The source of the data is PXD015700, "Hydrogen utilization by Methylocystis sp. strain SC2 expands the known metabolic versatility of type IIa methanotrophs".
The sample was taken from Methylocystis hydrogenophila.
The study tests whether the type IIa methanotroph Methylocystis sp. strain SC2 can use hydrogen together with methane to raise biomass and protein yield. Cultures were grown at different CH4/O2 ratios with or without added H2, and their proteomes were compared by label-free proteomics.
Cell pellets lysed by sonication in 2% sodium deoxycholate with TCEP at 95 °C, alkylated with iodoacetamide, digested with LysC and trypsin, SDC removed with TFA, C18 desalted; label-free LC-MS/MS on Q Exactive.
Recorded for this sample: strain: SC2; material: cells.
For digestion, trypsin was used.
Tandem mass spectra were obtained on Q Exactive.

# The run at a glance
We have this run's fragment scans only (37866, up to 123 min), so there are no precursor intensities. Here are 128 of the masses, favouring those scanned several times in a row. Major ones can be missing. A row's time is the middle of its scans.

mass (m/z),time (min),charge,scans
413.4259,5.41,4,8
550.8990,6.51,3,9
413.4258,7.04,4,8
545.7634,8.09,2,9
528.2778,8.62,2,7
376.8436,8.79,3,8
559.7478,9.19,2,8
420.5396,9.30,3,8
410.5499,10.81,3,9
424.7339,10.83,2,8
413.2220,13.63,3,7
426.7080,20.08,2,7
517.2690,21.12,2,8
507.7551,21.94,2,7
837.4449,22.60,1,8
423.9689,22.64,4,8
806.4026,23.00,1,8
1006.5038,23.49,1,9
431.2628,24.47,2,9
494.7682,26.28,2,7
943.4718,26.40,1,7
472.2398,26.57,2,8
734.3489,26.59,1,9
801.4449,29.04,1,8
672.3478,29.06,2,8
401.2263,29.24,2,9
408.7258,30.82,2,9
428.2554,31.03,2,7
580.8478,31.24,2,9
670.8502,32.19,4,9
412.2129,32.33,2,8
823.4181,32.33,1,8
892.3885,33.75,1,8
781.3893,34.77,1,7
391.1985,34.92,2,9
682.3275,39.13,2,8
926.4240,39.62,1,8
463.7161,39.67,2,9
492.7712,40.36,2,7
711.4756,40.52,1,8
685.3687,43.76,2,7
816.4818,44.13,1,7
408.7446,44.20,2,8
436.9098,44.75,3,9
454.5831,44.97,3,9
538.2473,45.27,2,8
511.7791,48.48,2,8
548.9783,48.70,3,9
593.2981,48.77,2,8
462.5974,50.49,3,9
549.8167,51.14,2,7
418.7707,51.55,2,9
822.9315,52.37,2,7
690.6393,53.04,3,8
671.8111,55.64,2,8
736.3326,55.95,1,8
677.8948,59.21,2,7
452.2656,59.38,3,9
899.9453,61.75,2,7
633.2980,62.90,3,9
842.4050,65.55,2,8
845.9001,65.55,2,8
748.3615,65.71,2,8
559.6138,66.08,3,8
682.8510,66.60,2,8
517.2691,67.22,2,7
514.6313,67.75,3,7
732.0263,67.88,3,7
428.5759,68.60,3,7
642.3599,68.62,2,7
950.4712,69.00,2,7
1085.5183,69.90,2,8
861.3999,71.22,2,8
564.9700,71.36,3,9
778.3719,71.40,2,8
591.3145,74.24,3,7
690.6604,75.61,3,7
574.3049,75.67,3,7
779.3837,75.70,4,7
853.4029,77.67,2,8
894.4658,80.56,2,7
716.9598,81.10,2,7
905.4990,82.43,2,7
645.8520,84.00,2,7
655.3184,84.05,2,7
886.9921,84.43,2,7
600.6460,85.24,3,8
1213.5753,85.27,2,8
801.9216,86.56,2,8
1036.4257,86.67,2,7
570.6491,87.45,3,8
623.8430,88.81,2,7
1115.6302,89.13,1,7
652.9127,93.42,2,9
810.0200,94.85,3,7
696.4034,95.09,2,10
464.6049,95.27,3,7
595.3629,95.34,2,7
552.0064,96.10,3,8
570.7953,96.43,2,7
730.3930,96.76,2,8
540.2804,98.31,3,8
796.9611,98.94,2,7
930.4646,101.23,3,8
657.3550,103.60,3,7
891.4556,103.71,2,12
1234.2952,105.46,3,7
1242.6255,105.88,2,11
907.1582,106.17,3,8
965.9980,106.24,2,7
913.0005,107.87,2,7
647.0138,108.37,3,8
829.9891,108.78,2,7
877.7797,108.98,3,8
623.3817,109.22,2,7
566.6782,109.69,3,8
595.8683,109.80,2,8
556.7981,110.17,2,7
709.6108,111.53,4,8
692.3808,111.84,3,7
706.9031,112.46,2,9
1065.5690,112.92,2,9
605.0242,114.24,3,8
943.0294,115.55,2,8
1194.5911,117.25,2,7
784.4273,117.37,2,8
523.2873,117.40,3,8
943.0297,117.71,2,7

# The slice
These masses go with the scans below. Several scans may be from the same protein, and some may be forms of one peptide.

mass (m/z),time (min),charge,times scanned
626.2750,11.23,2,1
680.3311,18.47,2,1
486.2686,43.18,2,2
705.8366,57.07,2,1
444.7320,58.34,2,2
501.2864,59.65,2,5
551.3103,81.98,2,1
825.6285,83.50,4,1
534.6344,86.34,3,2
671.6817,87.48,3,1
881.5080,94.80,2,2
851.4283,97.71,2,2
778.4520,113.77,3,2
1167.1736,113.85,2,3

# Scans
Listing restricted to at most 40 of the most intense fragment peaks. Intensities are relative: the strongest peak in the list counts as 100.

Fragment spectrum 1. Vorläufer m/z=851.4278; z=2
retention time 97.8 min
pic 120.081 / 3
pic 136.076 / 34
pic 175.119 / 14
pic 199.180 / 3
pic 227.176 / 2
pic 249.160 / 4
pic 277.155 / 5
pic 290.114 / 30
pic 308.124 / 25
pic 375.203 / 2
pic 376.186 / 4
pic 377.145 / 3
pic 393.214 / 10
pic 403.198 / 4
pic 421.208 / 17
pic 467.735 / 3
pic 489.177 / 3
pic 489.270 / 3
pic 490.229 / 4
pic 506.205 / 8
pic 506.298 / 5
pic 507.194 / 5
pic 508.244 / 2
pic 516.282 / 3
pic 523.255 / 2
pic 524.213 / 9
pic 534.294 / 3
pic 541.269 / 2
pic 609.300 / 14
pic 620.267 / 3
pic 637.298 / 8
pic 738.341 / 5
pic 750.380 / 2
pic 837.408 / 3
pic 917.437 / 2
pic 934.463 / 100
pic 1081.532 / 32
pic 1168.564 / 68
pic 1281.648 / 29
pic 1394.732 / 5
Peaks accounted for: 120.08 is Imm-F; 136.08 is Imm-Y; 175.12 is y1; 199.18 is internal LL-CO; 227.18 is internal LL; 249.16 is internal YL-CO; 277.16 is internal YL; 290.11 is b3-H2O; 308.12 is b3; 393.21 is a4; 403.20 is b4-H2O; 421.21 is b4; 467.74 is y8++; 506.30 is a5; 516.28 is b5-H2O; 534.29 is b5; 541.27 is y9++; 609.30 is y5; 738.34 is y6; 750.38 is b7-H2O; 837.41 is y7; 917.44 is y8-NH3; 934.46 is y8; 1081.53 is y9; 1168.56 is y10; 1281.65 is y11; 1394.73 is y12
Top candidate: GSYLLSFPVEGYVDR (very strong)
From: Penicillin-binding protein activator (EHO51_04030, A0A3G8M4U5, Methylocystis rosea)

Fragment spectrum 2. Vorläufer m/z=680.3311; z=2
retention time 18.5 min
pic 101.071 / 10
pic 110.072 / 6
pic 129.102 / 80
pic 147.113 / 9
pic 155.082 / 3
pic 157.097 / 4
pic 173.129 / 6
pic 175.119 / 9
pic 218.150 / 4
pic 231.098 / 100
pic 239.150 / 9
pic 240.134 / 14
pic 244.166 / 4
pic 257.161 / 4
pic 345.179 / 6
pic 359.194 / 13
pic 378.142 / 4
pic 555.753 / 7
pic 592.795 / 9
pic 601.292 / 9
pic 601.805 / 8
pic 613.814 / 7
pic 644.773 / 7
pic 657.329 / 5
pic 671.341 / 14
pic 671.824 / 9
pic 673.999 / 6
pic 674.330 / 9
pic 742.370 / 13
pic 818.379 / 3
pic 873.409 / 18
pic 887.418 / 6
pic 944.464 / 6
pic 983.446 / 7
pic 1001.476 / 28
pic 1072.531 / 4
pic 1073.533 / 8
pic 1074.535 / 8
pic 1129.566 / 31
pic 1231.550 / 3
Peaks accounted for: 101.07 is Imm-Q; 155.08 is internal GP; 231.10 is y2; 257.16 is internal QK; 345.18 is b3; 359.19 is y3; 613.81 is b12++; 671.34 is b7; 671.82 is parent-NH3++; 742.37 is b8; 873.41 is b9; 887.42 is y8; 944.46 is y9; 983.45 is b10-H2O; 1001.48 is b10; 1129.57 is b11; 1231.55 is y12
Top candidate: KTDAGPTAMQKPD (very strong)
From: DUF2232 domain-containing protein (F7D13_00120, A0ABX6EM62, Methylocystis rosea)

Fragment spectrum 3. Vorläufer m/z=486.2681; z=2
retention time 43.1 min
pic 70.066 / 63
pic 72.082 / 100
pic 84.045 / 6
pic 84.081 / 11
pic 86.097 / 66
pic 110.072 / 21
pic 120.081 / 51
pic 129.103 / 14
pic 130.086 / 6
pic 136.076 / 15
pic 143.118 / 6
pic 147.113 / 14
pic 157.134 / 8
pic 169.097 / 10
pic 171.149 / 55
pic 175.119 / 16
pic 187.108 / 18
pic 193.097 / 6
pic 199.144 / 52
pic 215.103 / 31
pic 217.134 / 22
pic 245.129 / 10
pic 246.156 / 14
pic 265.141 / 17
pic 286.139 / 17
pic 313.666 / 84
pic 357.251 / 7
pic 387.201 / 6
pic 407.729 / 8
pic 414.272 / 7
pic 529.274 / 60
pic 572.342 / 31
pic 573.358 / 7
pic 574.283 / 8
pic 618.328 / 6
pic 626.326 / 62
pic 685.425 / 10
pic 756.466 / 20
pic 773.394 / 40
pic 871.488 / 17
Peaks accounted for: 70.07 is Imm-P; 72.08 is Imm-V; 84.05 is Imm-E-H2O; 120.08 is Imm-F; 171.15 is a2; 175.12 is y1; 199.14 is b2; 217.13 is internal FP-CO; 245.13 is internal FP; 246.16 is y2; 265.14 is y5++; 313.67 is y6++; 387.20 is y7++; 529.27 is y5; 626.33 is y6; 773.39 is y7
Top candidate: VVFPPGEAR (very strong)
From: NADH-quinone oxidoreductase (F7D13_06380, A0ABX6EGH3, Methylocystis rosea)

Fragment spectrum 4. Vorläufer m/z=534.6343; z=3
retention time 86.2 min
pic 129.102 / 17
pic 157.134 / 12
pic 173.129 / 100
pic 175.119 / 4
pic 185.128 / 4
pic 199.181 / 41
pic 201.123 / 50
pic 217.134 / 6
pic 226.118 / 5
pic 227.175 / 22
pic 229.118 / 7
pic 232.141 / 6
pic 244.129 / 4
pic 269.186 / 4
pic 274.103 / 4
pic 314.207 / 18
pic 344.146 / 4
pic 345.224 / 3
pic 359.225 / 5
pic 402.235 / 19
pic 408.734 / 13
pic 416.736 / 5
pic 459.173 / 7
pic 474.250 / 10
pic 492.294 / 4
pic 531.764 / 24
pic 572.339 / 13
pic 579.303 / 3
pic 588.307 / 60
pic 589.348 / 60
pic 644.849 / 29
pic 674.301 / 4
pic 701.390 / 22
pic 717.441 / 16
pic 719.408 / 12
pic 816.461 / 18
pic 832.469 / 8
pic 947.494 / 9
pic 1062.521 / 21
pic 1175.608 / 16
Peaks accounted for: 173.13 is a2; 175.12 is y1; 199.18 is internal LL-CO; 201.12 is b2; 227.18 is internal LL; 229.12 is internal LD; 232.14 is y2; 244.13 is internal DK; 314.21 is b3; 344.15 is internal LDD; 345.22 is y3; 359.23 is y6++; 416.74 is y7++; 459.17 is internal LDDD; 474.25 is y8++; 492.29 is y4; 531.76 is y9++; 579.30 is y10-H2O++; 588.31 is y10++; 589.35 is y5; 644.85 is y11++; 701.39 is y12++; 717.44 is y6; 832.47 is y7; 947.49 is y8; 1062.52 is y9; 1175.61 is y10
Top candidate: SLLILDDDKPFLGR (very strong)
From: ActR/PrrA/RegA family redox response regulator transcription factor (F7D13_01580, A0ABX6EFT5, Methylocystis rosea)
Probably mixed in: ALDTSADIPFGLPSAK, charge 3, m/z 534.95; its peaks: 185.13 is b2; 402.24 is y4; 572.34 is y6; 674.30 is b7; 719.41 is y7; 816.46 is y8

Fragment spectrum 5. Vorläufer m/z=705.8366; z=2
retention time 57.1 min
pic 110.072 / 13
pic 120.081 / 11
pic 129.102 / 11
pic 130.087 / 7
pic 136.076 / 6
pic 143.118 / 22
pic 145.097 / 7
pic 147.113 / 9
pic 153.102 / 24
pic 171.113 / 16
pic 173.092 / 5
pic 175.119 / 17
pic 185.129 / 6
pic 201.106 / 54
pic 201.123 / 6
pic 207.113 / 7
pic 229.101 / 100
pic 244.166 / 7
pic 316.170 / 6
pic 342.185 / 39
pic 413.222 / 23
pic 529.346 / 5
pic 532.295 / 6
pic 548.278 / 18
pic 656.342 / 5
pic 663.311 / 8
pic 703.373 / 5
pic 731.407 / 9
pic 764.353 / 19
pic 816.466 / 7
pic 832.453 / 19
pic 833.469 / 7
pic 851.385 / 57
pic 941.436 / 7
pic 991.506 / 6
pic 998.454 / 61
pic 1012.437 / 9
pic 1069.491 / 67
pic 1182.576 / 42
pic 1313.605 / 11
Peaks accounted for: 120.08 is Imm-F; 175.12 is y1; 185.13 is internal IA; 201.11 is a2; 229.10 is b2; 316.17 is internal MIA; 342.19 is b3; 413.22 is b4; 548.28 is y6; 663.31 is y7; 764.35 is y8; 851.39 is y9; 998.45 is y10; 1069.49 is y11; 1182.58 is y12; 1313.61 is y13
Top candidate: PMIAFSTDSSAAGR (very strong)
From: Penicillin-binding protein activator (EHO51_04030, A0A3G8M4U5, Methylocystis rosea)

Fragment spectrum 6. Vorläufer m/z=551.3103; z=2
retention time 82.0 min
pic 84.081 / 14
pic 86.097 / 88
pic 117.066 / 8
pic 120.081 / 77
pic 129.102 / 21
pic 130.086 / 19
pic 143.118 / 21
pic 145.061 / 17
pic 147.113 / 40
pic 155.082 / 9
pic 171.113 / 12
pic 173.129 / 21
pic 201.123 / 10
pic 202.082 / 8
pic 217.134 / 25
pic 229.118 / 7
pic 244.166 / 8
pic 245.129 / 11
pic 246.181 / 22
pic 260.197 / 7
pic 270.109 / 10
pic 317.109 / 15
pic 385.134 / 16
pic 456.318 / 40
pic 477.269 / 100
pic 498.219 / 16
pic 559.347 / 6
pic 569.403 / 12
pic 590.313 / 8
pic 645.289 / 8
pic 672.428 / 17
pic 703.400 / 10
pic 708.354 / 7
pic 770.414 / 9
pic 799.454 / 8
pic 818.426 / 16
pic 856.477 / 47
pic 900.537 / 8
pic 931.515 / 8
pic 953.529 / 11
Peaks accounted for: 84.08 is Imm-K-NH3; 86.10 is Imm-L/I; 129.10 is y1-H2O; 130.09 is y1-NH3; 143.12 is a2; 147.11 is y1; 171.11 is b2; 260.20 is y2; 590.31 is y5; 703.40 is y6; 818.43 is y7; 931.52 is y8
Top candidate: GLLDLTDNLK (very strong)
From: NAD-glutamate dehydrogenase (F7D13_05345, A0ABX6EFD1, Methylocystis rosea)

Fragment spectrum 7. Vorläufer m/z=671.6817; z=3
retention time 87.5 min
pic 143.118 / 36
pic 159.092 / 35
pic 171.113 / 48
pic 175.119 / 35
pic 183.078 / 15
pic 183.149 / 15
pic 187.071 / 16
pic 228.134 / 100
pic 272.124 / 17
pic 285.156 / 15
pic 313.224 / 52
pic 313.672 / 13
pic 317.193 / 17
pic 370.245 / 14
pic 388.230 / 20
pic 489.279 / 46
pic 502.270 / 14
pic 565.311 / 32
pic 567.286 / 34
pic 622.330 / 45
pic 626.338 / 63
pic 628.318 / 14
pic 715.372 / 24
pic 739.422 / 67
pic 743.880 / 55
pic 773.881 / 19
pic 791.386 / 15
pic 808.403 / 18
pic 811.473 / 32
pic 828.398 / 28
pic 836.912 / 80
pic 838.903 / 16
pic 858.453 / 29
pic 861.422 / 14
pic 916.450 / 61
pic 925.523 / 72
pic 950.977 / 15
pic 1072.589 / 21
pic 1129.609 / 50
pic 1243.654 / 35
Peaks accounted for: none made
Top candidate: unknown

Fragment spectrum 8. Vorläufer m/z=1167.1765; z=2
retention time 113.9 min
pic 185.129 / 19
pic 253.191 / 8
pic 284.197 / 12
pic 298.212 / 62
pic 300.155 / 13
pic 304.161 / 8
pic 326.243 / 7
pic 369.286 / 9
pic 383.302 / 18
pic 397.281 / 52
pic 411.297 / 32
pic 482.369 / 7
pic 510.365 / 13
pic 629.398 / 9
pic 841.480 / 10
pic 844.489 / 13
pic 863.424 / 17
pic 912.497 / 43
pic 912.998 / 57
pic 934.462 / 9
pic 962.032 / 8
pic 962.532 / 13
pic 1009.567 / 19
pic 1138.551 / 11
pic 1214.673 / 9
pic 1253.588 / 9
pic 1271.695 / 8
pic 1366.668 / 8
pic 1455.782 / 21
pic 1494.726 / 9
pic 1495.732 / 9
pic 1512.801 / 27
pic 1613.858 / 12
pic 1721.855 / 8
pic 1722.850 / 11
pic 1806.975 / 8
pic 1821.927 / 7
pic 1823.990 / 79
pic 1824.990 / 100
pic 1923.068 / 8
Peaks accounted for: 185.13 is b2; 298.21 is b3; 326.24 is internal LIV; 383.30 is a4; 397.28 is internal ALIV; 411.30 is b4; 482.37 is a5; 510.37 is b5; 629.40 is y6; 844.49 is y9; 912.50 is y20++; 913.00 is y20++ 13C; 962.03 is y21++; 962.53 is y21++ 13C; 1009.57 is y22-H2O++; 1214.67 is y13; 1271.70 is y14; 1455.78 is y16; 1512.80 is y17; 1613.86 is y18; 1806.98 is y20-NH3; 1823.99 is y20; 1824.99 is y20 13C; 1923.07 is y21
Top candidate: IALIVPLTGPSGPSSVGASLLNAAK (strong)
From: Penicillin-binding protein activator (EHO51_04030, A0A3G8M4U5, Methylocystis rosea)

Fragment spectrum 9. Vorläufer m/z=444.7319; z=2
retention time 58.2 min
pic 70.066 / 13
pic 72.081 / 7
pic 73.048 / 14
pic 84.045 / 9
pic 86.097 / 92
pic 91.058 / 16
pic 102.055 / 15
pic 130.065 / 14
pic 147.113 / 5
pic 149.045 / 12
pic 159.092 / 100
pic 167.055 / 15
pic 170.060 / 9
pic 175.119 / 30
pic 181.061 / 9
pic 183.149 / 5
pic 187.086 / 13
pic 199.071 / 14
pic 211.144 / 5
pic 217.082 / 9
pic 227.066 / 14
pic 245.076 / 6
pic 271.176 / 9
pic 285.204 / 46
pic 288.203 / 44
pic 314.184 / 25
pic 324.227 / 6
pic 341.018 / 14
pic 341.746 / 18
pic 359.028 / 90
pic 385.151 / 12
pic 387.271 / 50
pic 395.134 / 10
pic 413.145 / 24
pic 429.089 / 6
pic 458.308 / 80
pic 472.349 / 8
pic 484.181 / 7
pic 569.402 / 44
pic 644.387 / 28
Peaks accounted for: 72.08 is Imm-V; 84.05 is Imm-E-H2O; 86.10 is Imm-L/I; 102.06 is a1; 159.09 is Imm-W; 175.12 is y1; 217.08 is a2; 227.07 is b2-H2O; 245.08 is b2; 271.18 is y2-NH3; 288.20 is y2; 314.18 is y5-NH3++; 387.27 is y3; 413.15 is b3-H2O; 458.31 is y4; 484.18 is b4-H2O; 644.39 is y5
Top candidate: EDWAVLR (very strong)
From: NADH-quinone oxidoreductase (F7D13_06380, A0ABX6EGH3, Methylocystis rosea)

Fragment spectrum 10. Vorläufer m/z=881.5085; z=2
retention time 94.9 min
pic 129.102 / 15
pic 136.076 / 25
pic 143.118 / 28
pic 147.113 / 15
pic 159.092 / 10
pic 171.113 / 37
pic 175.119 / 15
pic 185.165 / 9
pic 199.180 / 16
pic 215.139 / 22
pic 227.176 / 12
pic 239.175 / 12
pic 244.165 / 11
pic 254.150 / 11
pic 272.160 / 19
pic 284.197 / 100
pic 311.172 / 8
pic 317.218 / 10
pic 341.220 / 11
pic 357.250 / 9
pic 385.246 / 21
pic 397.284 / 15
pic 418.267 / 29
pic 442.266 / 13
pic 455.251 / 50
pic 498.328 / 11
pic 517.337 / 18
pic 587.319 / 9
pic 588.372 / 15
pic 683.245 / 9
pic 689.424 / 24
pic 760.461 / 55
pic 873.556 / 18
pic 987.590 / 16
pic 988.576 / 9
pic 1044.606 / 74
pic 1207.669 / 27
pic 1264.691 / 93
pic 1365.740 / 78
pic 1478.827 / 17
Peaks accounted for: 129.10 is y1-H2O; 136.08 is Imm-Y; 143.12 is a2; 147.11 is y1; 171.11 is b2; 199.18 is internal II-CO; 215.14 is internal LT; 227.18 is internal II; 254.15 is internal LTG-H2O; 272.16 is internal LTG; 284.20 is b3; 317.22 is y3; 385.25 is internal ILTG; 397.28 is b4; 418.27 is y4; 498.33 is b5; 517.34 is y5; 588.37 is y6; 689.42 is y7; 760.46 is y8; 987.59 is y10; 1044.61 is y11; 1207.67 is y12; 1264.69 is y13; 1365.74 is y14; 1478.83 is y15
Top candidate: GIILTGYGNIATAVTAVK (very strong)
From: ActR/PrrA/RegA family redox response regulator transcription factor (F7D13_01580, A0ABX6EFT5, Methylocystis rosea)

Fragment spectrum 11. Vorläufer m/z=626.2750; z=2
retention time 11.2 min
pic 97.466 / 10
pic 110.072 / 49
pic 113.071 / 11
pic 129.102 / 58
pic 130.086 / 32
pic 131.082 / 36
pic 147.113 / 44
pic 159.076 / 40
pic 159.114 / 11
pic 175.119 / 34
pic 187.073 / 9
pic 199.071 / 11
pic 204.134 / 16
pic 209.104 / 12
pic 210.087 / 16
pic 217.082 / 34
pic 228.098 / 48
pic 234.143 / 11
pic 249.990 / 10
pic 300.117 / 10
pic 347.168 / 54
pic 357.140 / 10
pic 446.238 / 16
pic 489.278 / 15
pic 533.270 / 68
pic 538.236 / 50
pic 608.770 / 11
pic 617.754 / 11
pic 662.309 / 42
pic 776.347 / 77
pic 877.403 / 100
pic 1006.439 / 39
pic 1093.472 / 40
Peaks accounted for: 131.08 is a2; 159.08 is b2; 175.12 is y1; 199.07 is internal SE-H2O; 217.08 is internal SE; 228.10 is b3-H2O; 347.17 is y3; 357.14 is b4-H2O; 446.24 is y4; 533.27 is y5; 538.24 is y10-H2O++; 617.75 is parent-NH3++; 662.31 is y6; 776.35 is y7; 877.40 is y8; 1006.44 is y9; 1093.47 is y10
Top candidate: ASSETNESVGDR (very strong)
From: NAD-glutamate dehydrogenase (F7D13_05345, A0ABX6EFD1, Methylocystis rosea)

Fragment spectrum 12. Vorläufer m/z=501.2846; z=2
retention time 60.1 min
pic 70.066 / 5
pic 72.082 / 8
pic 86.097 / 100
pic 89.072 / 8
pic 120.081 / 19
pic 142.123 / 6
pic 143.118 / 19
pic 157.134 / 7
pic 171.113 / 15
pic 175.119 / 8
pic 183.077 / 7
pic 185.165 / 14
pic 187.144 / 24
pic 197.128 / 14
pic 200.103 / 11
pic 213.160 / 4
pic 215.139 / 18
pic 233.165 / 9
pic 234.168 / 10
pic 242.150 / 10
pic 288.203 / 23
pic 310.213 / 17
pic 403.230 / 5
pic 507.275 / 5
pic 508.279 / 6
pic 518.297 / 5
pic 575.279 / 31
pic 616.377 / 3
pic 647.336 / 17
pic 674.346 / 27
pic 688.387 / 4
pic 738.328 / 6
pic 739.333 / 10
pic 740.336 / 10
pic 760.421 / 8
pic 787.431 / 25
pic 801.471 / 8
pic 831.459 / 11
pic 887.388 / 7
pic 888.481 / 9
Peaks accounted for: 72.08 is Imm-V; 86.10 is Imm-L/I; 175.12 is y1; 185.17 is internal LV-CO; 187.14 is a2; 197.13 is b2-H2O; 213.16 is internal LV; 215.14 is b2; 288.20 is y2; 310.21 is b3-H2O; 403.23 is y3; 575.28 is y5; 674.35 is y6; 787.43 is y7; 888.48 is y8
Top candidate: LTLVGDDLR (strong)
From: DUF1311 domain-containing protein (F7D13_14895, A0ABX6EMU4, Methylocystis rosea)

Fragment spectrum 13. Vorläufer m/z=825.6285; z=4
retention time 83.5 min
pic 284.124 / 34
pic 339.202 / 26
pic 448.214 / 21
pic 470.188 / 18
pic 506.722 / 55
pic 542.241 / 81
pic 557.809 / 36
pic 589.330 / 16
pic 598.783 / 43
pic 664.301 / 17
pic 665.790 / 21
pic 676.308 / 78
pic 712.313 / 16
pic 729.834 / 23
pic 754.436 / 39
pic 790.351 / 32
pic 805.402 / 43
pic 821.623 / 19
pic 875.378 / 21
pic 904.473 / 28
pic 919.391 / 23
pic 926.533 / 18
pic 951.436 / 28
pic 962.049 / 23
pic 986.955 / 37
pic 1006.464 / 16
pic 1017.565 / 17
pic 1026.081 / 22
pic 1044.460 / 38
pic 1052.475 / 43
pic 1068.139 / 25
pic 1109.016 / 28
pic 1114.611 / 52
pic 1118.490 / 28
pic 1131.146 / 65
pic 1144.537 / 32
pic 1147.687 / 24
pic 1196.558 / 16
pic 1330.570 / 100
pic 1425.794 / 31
Peaks accounted for: 284.12 is b3; 448.21 is y4; 470.19 is b5; 506.72 is b9++; 542.24 is b10++; 598.78 is b11++; 664.30 is b12++; 665.79 is y12++; 676.31 is y6; 712.31 is b7; 729.83 is y13++; 790.35 is y7; 875.38 is b8; 919.39 is y8; 951.44 is y17++; 986.96 is y18++; 1052.48 is y19++; 1109.02 is y20++; 1118.49 is y10; 1144.54 is y21++; 1196.56 is b11; 1330.57 is y12
Top candidate: PADADEIYHALMATQVDKPDAQENPMSADR (very strong)
From: ActR/PrrA/RegA family redox response regulator transcription factor (F7D13_01580, A0ABX6EFT5, Methylocystis rosea)

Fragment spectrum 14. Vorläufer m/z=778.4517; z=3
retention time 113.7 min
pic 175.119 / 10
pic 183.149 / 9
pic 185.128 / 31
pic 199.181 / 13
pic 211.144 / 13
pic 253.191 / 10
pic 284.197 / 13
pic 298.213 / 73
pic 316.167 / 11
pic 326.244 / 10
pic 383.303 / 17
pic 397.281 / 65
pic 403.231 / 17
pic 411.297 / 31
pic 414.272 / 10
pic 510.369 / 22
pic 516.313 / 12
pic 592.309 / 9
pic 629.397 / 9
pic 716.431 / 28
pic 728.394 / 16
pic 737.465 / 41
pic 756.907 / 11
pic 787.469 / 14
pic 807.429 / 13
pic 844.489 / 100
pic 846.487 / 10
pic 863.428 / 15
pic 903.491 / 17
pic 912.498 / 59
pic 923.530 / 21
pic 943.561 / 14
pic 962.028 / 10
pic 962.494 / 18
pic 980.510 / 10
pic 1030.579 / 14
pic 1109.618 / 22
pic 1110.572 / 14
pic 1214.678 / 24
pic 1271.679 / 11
The same neutral mass as scan 8, at another charge and at about the same time. Recurring here: scan 8's b3, b4, b5, y6, y9, y13, y20++ and y21++.
Peaks accounted for: 183.15 is internal PL-CO; 185.13 is b2; 211.14 is internal PL; 298.21 is b3; 326.24 is internal LIV; 383.30 is a4; 397.28 is internal ALIV; 403.23 is y4; 411.30 is b4; 510.37 is b5; 516.31 is y5; 629.40 is y6; 716.43 is y7; 728.39 is y16++; 756.91 is y17++; 787.47 is y8; 807.43 is y18++; 844.49 is y9; 903.49 is y20-H2O++; 912.50 is y20++; 943.56 is y10; 962.03 is y21++; 1030.58 is y11; 1214.68 is y13
Top candidate: IALIVPLTGPSGPSSVGASLLNAAK (very strong)
From: Penicillin-binding protein activator (EHO51_04030, A0A3G8M4U5, Methylocystis rosea)

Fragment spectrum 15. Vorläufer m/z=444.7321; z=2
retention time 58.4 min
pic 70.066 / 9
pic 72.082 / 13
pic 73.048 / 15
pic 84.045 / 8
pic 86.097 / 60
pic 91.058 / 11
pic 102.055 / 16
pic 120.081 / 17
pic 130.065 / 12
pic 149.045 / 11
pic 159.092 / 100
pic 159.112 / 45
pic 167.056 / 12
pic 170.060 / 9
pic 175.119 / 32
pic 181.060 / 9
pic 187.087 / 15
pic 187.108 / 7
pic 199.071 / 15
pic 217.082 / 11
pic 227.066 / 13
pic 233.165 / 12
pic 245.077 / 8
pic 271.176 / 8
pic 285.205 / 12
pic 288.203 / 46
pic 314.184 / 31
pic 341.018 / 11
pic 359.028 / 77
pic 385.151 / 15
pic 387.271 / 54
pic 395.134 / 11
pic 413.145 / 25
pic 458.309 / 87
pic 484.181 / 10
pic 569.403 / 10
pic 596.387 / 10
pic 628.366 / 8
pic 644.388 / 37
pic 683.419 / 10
Same precursor as scan 9 and at about the same time. Shared peaks include that scan's b2, y1, y2, y3, y4 and y5.
Peaks accounted for: 72.08 is Imm-V; 84.05 is Imm-E-H2O; 86.10 is Imm-L/I; 102.06 is a1; 159.09 is Imm-W; 175.12 is y1; 217.08 is a2; 227.07 is b2-H2O; 245.08 is b2; 271.18 is y2-NH3; 288.20 is y2; 314.18 is y5-NH3++; 387.27 is y3; 413.15 is b3-H2O; 458.31 is y4; 484.18 is b4-H2O; 644.39 is y5
Top candidate: EDWAVLR (very strong)
From: NADH-quinone oxidoreductase (F7D13_06380, A0ABX6EGH3, Methylocystis rosea)

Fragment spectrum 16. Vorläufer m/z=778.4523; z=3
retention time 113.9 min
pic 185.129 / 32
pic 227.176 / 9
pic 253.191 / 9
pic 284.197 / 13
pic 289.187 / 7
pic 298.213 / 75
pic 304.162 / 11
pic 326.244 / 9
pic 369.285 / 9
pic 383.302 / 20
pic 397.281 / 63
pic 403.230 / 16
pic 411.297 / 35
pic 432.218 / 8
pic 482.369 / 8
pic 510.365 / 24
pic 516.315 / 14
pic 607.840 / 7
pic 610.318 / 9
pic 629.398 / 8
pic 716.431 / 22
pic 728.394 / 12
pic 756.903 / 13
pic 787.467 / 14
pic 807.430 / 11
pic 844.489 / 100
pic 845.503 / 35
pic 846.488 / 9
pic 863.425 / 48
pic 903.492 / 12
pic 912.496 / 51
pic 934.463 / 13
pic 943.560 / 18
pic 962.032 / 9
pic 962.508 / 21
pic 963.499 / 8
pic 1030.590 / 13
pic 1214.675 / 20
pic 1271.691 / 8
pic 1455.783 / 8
Same precursor as scan 14 and at about the same time. The peaks in common include that scan's y10, y11, y13, y16++, y17++, y18++, y20++ and y21++.
Peaks accounted for: 185.13 is b2; 227.18 is internal LI; 289.19 is y3; 298.21 is b3; 326.24 is internal LIV; 383.30 is a4; 397.28 is internal ALIV; 403.23 is y4; 411.30 is b4; 482.37 is a5; 510.37 is b5; 516.32 is y5; 607.84 is y13++; 629.40 is y6; 716.43 is y7; 728.39 is y16++; 756.90 is y17++; 787.47 is y8; 807.43 is y18++; 844.49 is y9; 903.49 is y20-H2O++; 912.50 is y20++; 943.56 is y10; 962.03 is y21++; 1030.59 is y11; 1214.68 is y13; 1271.69 is y14; 1455.78 is y16
Top candidate: IALIVPLTGPSGPSSVGASLLNAAK (very strong)
From: Penicillin-binding protein activator (EHO51_04030, A0A3G8M4U5, Methylocystis rosea)

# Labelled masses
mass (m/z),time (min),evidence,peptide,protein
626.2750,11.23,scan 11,ASSETNESVGDR,NAD-glutamate dehydrogenase (A0ABX6EFD1)
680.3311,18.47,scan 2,KTDAGPTAMQKPD,DUF2232 domain-containing protein (A0ABX6EM62)
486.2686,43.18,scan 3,VVFPPGEAR,NADH-quinone oxidoreductase (A0ABX6EGH3)
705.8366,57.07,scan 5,PMIAFSTDSSAAGR,Penicillin-binding protein activator (A0A3G8M4U5)
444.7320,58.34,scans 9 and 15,EDWAVLR,NADH-quinone oxidoreductase (A0ABX6EGH3)
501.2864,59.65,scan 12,LTLVGDDLR,DUF1311 domain-containing protein (A0ABX6EMU4)
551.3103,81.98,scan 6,GLLDLTDNLK,NAD-glutamate dehydrogenase (A0ABX6EFD1)
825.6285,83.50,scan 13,PADADEIYHALMATQVDKPDAQENPMSADR,ActR/PrrA/RegA family redox response regulator transcription factor (A0ABX6EFT5)
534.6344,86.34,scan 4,SLLILDDDKPFLGR,ActR/PrrA/RegA family redox response regulator transcription factor (A0ABX6EFT5)
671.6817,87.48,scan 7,unassigned,-
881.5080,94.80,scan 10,GIILTGYGNIATAVTAVK,ActR/PrrA/RegA family redox response regulator transcription factor (A0ABX6EFT5)
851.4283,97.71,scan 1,GSYLLSFPVEGYVDR,Penicillin-binding protein activator (A0A3G8M4U5)
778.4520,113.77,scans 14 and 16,IALIVPLTGPSGPSSVGASLLNAAK,Penicillin-binding protein activator (A0A3G8M4U5)
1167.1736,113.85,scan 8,IALIVPLTGPSGPSSVGASLLNAAK,Penicillin-binding protein activator (A0A3G8M4U5)

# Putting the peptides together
- Scans 1, 5, 8, 14 and 16: 3 peptides of Penicillin-binding protein activator (EHO51_04030, A0A3G8M4U5, Methylocystis rosea). These scans cover residues 72-96 and 158-186 of its 409 residues.
- Scans 3, 9 and 15: 2 peptides of NADH-quinone oxidoreductase (F7D13_06380, A0ABX6EGH3, Methylocystis rosea). These scans cover residues 577-592 of its 686 residues.
- Scans 4, 10 and 13: 3 peptides of ActR/PrrA/RegA family redox response regulator transcription factor (F7D13_01580, A0ABX6EFT5, Methylocystis rosea). These scans cover residues 27-40, 100-117 and 127-156 of its 197 residues.
- Scans 6 and 11: 2 peptides of NAD-glutamate dehydrogenase (F7D13_05345, A0ABX6EFD1, Methylocystis rosea). These scans cover residues 401-410 and 627-638 of its 1135 residues.